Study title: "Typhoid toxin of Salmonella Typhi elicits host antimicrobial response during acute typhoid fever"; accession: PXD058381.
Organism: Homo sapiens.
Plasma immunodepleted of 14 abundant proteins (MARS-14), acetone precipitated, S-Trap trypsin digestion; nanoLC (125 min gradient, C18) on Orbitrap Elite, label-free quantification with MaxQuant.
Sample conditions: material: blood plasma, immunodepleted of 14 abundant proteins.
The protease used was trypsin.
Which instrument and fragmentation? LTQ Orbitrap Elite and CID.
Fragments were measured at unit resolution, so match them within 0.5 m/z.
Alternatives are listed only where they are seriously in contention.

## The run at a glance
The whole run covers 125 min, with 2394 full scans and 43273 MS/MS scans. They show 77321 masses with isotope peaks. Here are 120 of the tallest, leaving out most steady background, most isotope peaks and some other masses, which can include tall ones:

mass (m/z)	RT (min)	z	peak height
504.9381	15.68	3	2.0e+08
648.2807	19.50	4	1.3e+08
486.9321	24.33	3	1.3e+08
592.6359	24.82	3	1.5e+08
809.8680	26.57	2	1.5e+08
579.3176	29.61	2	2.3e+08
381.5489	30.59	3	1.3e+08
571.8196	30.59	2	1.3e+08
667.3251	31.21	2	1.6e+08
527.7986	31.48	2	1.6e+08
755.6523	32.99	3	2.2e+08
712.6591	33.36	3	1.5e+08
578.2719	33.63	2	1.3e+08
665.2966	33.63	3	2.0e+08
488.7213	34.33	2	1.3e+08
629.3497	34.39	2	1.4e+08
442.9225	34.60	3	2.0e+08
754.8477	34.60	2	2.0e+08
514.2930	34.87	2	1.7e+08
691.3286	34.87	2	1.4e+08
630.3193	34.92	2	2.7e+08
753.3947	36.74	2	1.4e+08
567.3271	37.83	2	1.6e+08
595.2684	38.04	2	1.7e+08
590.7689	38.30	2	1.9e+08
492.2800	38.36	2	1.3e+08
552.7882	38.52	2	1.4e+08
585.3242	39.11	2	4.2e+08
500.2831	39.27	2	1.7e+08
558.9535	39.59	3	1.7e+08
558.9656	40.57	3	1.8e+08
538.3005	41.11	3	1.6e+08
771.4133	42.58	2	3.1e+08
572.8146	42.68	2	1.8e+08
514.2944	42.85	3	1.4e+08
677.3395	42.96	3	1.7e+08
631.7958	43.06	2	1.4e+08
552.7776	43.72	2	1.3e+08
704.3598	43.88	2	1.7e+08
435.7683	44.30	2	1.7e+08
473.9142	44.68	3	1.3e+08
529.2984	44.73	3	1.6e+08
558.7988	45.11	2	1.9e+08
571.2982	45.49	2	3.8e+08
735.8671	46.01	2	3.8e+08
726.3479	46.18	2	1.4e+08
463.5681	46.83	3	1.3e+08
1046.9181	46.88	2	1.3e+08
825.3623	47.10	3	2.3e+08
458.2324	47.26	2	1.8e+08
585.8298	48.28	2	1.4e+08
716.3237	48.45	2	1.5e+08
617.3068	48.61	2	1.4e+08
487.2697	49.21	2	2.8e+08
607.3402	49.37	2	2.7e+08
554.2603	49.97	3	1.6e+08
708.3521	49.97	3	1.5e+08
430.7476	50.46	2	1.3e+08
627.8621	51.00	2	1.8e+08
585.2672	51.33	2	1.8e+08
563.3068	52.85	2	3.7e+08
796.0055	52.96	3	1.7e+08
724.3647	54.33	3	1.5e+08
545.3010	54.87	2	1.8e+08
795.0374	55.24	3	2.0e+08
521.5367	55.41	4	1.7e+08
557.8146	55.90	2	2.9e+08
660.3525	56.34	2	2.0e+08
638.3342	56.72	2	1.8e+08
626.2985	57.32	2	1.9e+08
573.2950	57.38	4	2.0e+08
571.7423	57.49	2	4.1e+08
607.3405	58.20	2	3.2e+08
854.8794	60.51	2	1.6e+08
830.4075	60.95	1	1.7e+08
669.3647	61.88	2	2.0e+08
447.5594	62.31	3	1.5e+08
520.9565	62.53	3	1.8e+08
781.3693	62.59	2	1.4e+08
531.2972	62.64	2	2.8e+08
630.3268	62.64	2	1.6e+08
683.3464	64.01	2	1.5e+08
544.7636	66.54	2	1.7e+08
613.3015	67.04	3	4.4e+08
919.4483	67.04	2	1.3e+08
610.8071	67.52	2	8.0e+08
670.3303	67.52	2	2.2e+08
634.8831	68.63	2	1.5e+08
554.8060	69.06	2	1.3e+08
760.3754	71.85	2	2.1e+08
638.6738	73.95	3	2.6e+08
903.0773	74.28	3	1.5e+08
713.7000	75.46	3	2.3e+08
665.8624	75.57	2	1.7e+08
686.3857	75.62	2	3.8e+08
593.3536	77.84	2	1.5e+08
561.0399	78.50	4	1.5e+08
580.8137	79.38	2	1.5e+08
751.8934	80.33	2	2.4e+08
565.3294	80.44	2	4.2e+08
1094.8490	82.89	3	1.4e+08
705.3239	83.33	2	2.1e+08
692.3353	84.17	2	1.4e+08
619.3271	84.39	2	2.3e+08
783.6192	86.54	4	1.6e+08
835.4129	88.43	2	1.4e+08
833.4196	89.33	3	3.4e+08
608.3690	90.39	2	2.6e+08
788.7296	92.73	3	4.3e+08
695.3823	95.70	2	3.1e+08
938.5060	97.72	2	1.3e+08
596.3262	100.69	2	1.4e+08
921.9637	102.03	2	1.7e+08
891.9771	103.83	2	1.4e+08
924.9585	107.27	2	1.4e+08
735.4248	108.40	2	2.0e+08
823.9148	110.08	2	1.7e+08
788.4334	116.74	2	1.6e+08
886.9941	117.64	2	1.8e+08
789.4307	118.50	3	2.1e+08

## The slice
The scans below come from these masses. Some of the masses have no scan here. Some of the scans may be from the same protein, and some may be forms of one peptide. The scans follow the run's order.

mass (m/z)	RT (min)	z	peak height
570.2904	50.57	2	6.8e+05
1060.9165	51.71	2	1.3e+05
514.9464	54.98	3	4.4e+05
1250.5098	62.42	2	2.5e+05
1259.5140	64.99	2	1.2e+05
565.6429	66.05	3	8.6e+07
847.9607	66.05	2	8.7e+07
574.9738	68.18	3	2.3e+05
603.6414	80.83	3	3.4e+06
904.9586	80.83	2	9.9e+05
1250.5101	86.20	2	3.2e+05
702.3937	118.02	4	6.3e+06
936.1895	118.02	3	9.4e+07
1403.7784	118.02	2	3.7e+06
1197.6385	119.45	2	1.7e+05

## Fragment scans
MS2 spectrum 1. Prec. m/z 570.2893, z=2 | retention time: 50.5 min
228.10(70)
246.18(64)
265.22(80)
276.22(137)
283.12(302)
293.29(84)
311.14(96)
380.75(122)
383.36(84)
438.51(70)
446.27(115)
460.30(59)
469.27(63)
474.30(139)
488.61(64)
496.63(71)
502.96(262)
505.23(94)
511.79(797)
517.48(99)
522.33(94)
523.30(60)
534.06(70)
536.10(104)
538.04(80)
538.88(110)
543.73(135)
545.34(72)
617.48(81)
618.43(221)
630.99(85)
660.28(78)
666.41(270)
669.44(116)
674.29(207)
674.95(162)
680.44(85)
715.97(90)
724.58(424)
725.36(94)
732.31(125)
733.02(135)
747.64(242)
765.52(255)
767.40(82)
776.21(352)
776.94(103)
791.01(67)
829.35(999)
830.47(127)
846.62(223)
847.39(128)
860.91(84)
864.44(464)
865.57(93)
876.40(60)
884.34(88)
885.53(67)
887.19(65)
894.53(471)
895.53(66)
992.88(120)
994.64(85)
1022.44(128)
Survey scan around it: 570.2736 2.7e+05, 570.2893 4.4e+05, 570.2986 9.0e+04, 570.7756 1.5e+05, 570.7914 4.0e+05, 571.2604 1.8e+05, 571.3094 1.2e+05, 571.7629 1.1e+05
Proposed peptide: KFPSGTFEQV
Confidence in the match: 0.99
Peak identities: 228.10 [y2-H2O]; 246.18 [y2]; 276.22 [b2]; 460.30 [b4]; 511.79 [b9++]; 517.48 [b5]; 522.33 [y4]; 618.43 [b6]; 680.44 [y6]; 765.52 [b7]; 767.40 [y7]; 864.44 [y8]; 865.57 [y8 isotope]; 876.40 [b8-H2O]; 894.53 [b8]; 895.53 [b8 isotope]; 1022.44 [b9]

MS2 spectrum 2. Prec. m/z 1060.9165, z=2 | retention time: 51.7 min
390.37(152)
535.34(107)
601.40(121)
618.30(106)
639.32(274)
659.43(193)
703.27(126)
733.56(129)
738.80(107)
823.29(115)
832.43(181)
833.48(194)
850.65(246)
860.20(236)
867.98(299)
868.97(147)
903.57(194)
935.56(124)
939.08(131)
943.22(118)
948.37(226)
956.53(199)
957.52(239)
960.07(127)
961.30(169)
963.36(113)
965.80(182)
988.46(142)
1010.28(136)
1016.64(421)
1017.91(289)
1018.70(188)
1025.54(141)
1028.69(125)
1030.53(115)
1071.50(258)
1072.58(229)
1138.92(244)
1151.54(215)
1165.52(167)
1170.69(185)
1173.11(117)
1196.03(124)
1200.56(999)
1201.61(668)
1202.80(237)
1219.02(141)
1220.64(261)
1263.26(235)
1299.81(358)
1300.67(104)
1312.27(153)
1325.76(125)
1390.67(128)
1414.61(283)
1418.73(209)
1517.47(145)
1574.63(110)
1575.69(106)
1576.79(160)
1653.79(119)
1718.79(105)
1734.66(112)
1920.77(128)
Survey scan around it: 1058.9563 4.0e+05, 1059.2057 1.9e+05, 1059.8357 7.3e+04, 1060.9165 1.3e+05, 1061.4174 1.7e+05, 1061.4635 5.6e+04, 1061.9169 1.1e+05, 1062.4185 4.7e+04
Proposed peptide: SLGEC(cam)C(cam)DVEDS(fo)TTC(cam)FNAK
Confidence in the match: 0.50
Other contenders: SLGEC(cam)C(cam)DVEDST(fo)TC(cam)FNAK (confidence 0.20); SLGEC(cam)C(cam)DVEDSTT(fo)C(cam)FNAK (confidence 0.20)
Peak identities, assuming the first: 639.32 [y5]; 867.98 [y14++]; 956.53 [y8]; 1071.50 [y9]; 1165.52 [b10]; 1200.56 [y10]; 1201.61 [y10 isotope]; 1299.81 [y11]; 1300.67 [y11 isotope]; 1414.61 [y12]; 1574.63 [y13]; 1575.69 [y13 isotope]; 1734.66 [y14]; 1920.77 [y16]

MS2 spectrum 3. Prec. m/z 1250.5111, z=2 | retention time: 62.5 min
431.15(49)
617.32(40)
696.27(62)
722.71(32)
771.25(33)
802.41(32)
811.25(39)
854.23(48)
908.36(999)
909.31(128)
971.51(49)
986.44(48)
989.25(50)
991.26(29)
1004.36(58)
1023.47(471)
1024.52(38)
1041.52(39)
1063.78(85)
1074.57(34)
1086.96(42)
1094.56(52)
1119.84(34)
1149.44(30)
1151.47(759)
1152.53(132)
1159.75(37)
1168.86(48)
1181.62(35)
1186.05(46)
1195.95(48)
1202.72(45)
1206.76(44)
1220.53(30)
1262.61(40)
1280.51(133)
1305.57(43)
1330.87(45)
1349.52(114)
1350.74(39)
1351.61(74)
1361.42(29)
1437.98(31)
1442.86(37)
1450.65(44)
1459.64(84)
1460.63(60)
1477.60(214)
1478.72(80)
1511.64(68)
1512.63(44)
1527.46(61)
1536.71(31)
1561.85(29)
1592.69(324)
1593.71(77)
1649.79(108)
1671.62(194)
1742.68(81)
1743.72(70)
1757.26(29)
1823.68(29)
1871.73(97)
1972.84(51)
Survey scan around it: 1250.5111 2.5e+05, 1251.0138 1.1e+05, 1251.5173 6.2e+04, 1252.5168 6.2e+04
Proposed peptide: EVVSLTEAC(cam)C(cam)AEGADPDC(cam)YD(-h2o)TR
Confidence in the match: 0.50
Other contenders: EVVSLTEAC(cam)C(cam)AEGADPDC(cam)YDT(-h2o)R (confidence 0.30); EVVSLTEAC(cam)C(cam)AEGADPD(-h2o)C(cam)YDTR (confidence 0.10)
Peak identities, assuming the first: 696.27 [y5]; 811.25 [y6]; 908.36 [y7]; 909.31 [y7 isotope]; 971.51 [b9-H2O]; 1023.47 [y8]; 1024.52 [y8 isotope]; 1086.96 [y19++]; 1094.56 [y9]; 1149.44 [b10]; 1151.47 [y10]; 1152.53 [y10 isotope]; 1186.05 [y21++]; 1220.53 [b11]; 1262.61 [y11-H2O]; 1280.51 [y11]; 1349.52 [b12]; 1351.61 [y12]; 1459.64 [b14-H2O]; 1460.63 [b14-H2O isotope]; 1477.60 [b14]; 1478.72 [b14 isotope]; 1511.64 [y13]; 1512.63 [y13 isotope]; 1592.69 [b15]; 1593.71 [b15 isotope]; 1671.62 [y14]; 1742.68 [y15]; 1743.72 [y15 isotope]; 1871.73 [y16]; 1972.84 [y17]

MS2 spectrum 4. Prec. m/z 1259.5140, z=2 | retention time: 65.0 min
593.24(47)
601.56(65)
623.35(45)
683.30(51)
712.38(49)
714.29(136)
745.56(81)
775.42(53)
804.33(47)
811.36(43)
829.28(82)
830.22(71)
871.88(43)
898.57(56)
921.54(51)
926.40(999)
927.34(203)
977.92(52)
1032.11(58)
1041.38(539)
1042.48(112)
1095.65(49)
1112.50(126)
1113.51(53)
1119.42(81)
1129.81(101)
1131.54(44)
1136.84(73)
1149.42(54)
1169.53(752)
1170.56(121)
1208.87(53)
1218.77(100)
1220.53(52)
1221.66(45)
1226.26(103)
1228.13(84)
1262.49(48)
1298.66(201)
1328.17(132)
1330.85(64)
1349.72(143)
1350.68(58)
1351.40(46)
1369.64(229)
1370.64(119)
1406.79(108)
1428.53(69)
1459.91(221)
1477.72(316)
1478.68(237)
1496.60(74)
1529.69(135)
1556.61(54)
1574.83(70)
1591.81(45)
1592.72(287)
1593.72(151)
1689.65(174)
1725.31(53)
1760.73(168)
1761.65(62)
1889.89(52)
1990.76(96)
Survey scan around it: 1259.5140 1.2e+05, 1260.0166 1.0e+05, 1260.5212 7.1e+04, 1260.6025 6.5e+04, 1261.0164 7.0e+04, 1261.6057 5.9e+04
Proposed peptide: EVVSLTEAC(cam)C(cam)AEGADPDC(cam)YDTR
Confidence in the match: 0.99
Peak identities: 601.56 [a6]; 714.29 [y5]; 829.28 [y6]; 871.88 [y15-H2O++]; 926.40 [y7]; 927.34 [y7 isotope]; 1041.38 [y8]; 1042.48 [y8 isotope]; 1112.50 [y9]; 1113.51 [y9 isotope]; 1131.54 [b10-H2O]; 1149.42 [b10]; 1169.53 [y10]; 1170.56 [y10 isotope]; 1220.53 [b11]; 1221.66 [b11 isotope]; 1298.66 [y11]; 1349.72 [b12]; 1350.68 [b12 isotope]; 1369.64 [y12]; 1370.64 [y12 isotope]; 1406.79 [b13]; 1477.72 [b14]; 1478.68 [b14 isotope]; 1529.69 [y13]; 1574.83 [b15-H2O]; 1592.72 [b15]; 1593.72 [b15 isotope]; 1689.65 [y14]; 1760.73 [y15]; 1761.65 [y15 isotope]; 1889.89 [y16]; 1990.76 [y17]

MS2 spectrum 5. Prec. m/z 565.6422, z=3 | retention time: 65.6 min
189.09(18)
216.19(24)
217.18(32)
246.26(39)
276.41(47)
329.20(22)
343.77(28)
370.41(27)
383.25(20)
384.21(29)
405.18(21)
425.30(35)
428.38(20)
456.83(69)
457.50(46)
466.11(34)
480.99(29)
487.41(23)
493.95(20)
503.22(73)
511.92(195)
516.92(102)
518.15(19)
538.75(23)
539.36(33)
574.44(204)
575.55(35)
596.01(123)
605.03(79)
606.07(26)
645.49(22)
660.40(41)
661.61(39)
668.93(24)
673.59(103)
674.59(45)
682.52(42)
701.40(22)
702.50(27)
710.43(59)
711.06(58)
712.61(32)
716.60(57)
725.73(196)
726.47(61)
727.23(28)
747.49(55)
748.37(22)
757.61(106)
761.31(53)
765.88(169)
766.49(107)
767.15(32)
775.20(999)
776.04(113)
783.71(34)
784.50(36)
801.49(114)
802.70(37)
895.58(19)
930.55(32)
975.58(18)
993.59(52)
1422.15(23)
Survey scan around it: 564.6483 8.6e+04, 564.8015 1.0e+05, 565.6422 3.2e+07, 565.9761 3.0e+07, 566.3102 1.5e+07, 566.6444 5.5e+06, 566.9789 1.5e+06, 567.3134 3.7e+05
Relative to scan 1, the neutral mass is about 555.34 Da heavier. Recurring here: that scan's b2 and b9++. Moved by the same mass: that scan's y2 to 801.49 (y7 here).
Proposed peptide: KFPSGTFEQVSQLVK
Confidence in the match: 0.99
Peak identities: 246.26 [y2]; 276.41 [b2]; 466.11 [y8++]; 487.41 [y4]; 511.92 [b9++]; 539.36 [y9++]; 574.44 [y5]; 575.55 [y5 isotope]; 596.01 [b11-H2O++]; 605.03 [b11++]; 668.93 [b12++]; 673.59 [y6]; 674.59 [y6 isotope]; 710.43 [y13++]; 725.73 [b13++]; 747.49 [b7-H2O]; 748.37 [b7-H2O isotope]; 775.20 [b14++]; 801.49 [y7]; 930.55 [y8]

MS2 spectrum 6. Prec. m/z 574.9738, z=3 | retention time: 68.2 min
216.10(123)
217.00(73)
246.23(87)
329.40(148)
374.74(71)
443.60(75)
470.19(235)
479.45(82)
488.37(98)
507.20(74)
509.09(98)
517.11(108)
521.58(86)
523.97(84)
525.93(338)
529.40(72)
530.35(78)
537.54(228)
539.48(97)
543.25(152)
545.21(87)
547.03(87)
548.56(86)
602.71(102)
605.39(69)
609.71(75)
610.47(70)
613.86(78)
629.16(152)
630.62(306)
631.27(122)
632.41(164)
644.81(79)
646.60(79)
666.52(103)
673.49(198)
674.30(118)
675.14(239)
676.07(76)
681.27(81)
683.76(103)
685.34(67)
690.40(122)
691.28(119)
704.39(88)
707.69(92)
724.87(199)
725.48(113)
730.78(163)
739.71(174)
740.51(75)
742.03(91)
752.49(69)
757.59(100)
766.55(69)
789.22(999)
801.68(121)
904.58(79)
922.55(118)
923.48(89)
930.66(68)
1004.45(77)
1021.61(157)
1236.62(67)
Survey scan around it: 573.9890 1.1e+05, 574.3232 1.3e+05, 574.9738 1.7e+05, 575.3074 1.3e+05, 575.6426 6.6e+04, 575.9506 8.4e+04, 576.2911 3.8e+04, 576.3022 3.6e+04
Relative to scan 5, this peptide measures about 27.99 Da heavier. Shared peaks include that scan's y2, y6, y7, y8 and y9++. Shifted by that mass, divided by the ion's charge: scan 5's b9++ to 525.93, b13++ to 739.71, b14++ to 789.22.
Proposed peptide: (fo)-KFPSGTFEQVSQLVK
Confidence in the match: 0.75
Other contenders: KFPSGT(fo)FEQVSQLVK (confidence 0.05)
Peak identities, assuming the first: 246.23 [y2]; 488.37 [b4]; 525.93 [b9++]; 530.35 [y9-H2O++]; 539.48 [y9++]; 545.21 [b5]; 646.60 [b6]; 673.49 [y6]; 739.71 [b13++]; 789.22 [b14++]; 801.68 [y7]; 904.58 [b8-H2O]; 922.55 [b8]; 923.48 [b8 isotope]; 930.66 [y8]; 1236.62 [b11]

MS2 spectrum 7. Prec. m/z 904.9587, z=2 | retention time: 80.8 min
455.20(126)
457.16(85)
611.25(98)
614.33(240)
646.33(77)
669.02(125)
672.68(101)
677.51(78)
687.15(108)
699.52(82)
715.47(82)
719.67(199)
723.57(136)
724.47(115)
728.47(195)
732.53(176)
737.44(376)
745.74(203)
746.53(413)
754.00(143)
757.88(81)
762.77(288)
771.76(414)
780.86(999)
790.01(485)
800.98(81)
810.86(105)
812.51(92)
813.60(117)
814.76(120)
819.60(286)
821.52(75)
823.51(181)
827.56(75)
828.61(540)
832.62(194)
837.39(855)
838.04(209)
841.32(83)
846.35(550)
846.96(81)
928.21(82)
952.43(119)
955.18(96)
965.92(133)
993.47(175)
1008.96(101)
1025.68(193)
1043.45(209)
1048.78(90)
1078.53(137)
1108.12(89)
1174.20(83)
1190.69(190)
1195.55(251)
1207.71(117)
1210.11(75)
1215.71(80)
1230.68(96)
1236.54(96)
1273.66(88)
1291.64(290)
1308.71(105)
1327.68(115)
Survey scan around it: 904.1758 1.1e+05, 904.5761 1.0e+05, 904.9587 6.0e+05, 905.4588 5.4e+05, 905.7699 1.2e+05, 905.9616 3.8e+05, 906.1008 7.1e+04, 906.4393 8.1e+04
Proposed peptide: EFSHLGKEDFTSLSLV
Confidence in the match: 0.99
Peak identities: 614.33 [b5]; 723.57 [y13++]; 746.53 [b13++]; 790.01 [b14++]; 846.35 [b15++]; 1043.45 [b9]; 1190.69 [b10]; 1195.55 [y11]; 1273.66 [b11-H2O]; 1291.64 [b11]; 1308.71 [y12]

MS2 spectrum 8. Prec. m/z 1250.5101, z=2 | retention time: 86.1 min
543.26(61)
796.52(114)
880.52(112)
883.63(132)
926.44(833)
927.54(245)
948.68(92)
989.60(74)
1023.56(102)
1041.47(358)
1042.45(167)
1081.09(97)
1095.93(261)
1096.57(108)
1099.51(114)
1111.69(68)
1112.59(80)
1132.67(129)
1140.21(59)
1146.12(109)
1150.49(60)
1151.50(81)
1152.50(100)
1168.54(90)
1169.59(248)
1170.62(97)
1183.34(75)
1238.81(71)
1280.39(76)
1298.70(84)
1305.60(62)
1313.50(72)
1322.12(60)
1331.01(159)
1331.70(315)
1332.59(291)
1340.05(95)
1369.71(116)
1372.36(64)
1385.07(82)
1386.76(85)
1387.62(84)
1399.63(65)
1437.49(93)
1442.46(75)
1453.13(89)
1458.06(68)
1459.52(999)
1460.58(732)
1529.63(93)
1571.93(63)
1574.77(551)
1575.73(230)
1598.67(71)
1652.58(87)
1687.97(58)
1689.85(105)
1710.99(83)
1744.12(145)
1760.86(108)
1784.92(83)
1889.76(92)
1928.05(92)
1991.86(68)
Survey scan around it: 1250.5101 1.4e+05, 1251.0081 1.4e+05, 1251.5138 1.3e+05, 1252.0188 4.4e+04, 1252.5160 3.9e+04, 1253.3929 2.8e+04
Proposed peptide: E(-h2o)VVSLTEAC(cam)C(cam)AEGADPDC(cam)YDTR
Confidence in the match: 0.20
Other contenders: EVVSLT(-h2o)EAC(cam)C(cam)AEGADPDC(cam)YDTR (confidence 0.10); EVVS(-h2o)LTEAC(cam)C(cam)AEGADPDC(cam)YDTR (confidence 0.05)
Peak identities, assuming the first: 926.44 [y7]; 927.54 [y7 isotope]; 1023.56 [y8-H2O]; 1041.47 [y8]; 1042.45 [y8 isotope]; 1112.59 [y9]; 1151.50 [y10-H2O]; 1152.50 [y10-NH3]; 1169.59 [y10]; 1170.62 [y10 isotope]; 1298.70 [y11]; 1331.70 [b12]; 1332.59 [b12 isotope]; 1369.71 [y12]; 1529.63 [y13]; 1574.77 [b15]; 1575.73 [b15 isotope]; 1689.85 [y14]; 1760.86 [y15]; 1889.76 [y16]

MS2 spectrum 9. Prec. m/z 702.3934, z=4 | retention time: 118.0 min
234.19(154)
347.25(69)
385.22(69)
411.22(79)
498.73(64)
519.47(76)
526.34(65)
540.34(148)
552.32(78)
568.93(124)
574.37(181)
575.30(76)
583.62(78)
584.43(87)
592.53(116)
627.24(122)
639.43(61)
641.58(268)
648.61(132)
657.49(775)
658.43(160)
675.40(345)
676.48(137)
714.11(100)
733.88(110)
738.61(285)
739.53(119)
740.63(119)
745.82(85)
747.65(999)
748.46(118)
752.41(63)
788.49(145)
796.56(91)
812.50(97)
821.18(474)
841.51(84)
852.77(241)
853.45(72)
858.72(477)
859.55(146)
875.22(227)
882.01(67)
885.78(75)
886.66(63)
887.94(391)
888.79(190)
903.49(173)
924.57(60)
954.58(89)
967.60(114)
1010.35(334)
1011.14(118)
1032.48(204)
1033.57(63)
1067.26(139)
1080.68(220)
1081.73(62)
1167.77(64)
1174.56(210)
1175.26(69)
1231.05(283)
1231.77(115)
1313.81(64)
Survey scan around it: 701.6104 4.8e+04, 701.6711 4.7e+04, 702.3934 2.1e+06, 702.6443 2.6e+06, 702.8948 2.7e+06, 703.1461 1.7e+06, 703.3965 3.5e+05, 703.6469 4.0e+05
Proposed peptide: LAQKVPTADLEDVLPLAEDITNILSK
Confidence in the match: 0.99
Peak identities: 234.19 [y2]; 347.25 [y3]; 519.47 [b10++]; 540.34 [b5]; 552.32 [y10++]; 574.37 [y5]; 575.30 [y5 isotope]; 641.58 [b12++]; 657.49 [y12++]; 675.40 [y6]; 676.48 [y6 isotope]; 714.11 [y13++]; 738.61 [b14-H2O++ or b7]; 747.65 [b14++]; 788.49 [y7]; 821.18 [y15++]; 852.77 [b16++]; 885.78 [y16++]; 887.94 [b17++]; 903.49 [y8]; 924.57 [b9]; 1010.35 [b19++]; 1032.48 [y9]; 1033.57 [y9 isotope]; 1174.56 [b22++ or y22-H2O++]; 1231.05 [b23++]; 1313.81 [y12]

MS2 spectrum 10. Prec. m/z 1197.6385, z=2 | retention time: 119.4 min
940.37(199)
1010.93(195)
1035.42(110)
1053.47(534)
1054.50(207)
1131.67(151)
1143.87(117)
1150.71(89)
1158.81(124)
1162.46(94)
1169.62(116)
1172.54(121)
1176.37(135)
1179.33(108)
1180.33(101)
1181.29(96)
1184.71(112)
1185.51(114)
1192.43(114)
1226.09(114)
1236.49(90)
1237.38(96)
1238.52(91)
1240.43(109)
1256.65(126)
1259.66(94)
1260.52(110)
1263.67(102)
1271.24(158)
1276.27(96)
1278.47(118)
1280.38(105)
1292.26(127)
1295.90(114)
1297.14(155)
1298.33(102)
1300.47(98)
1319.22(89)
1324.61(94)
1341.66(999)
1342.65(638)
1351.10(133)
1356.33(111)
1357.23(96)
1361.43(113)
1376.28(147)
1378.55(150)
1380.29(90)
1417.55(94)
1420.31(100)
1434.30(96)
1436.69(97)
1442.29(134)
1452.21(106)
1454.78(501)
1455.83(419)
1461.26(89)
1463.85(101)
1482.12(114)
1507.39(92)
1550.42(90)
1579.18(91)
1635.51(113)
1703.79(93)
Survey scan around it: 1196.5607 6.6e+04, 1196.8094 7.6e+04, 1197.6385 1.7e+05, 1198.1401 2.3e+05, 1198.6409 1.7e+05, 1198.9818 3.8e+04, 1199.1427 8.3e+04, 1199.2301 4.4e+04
Proposed peptide: VPTADLEDVLPLAEDITNILSK(fo)
Confidence in the match: 0.30
Other contenders: VPTADLEDVLPLAEDITNILS(fo)K (confidence 0.05)
Peak identities, assuming the first: 940.37 [b9]; 1035.42 [b10-H2O]; 1053.47 [b10]; 1054.50 [b10 isotope]; 1131.67 [y10]; 1263.67 [b12]; 1324.61 [y12-NH3]; 1341.66 [y12]; 1342.65 [y12 isotope]; 1454.78 [y13]; 1455.83 [y13 isotope]

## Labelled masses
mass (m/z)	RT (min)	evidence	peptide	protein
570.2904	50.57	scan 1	KFPSGTFEQV	GC
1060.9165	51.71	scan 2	SLGEC(cam)C(cam)DVEDS(fo)TTC(cam)FNAK (site uncertain)	GC
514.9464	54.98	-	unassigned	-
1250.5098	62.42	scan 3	EVVSLTEAC(cam)C(cam)AEGADPDC(cam)YD(-h2o)TR (site uncertain)	GC
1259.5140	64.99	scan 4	EVVSLTEAC(cam)C(cam)AEGADPDC(cam)YDTR	GC
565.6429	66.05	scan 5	KFPSGTFEQVSQLVK	GC
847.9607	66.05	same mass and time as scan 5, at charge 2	KFPSGTFEQVSQLVK	GC
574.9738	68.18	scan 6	(fo)-KFPSGTFEQVSQLVK (uncertain)	GC, if the peptide is right
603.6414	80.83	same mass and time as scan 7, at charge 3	EFSHLGKEDFTSLSLV	GC
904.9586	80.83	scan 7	EFSHLGKEDFTSLSLV	GC
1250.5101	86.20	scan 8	E(-h2o)VVSLTEAC(cam)C(cam)AEGADPDC(cam)YDTR (only a guess)	GC, if the peptide is right
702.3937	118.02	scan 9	LAQKVPTADLEDVLPLAEDITNILSK	GC
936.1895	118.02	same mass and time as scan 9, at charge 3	LAQKVPTADLEDVLPLAEDITNILSK	GC
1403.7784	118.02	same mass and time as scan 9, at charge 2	LAQKVPTADLEDVLPLAEDITNILSK	GC
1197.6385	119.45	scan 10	VPTADLEDVLPLAEDITNILSK(fo) (only a guess)	GC, if the peptide is right

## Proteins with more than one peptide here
- Scans 1, 2, 3, 4, 5, 7 and 9: 6 peptides of Vitamin D-binding protein (GC, P02774). These scans cover residues 31-46, 51-87, 239-264 and 371-388 of its 474 residues. Scans 6, 8 and 10 may belong here too.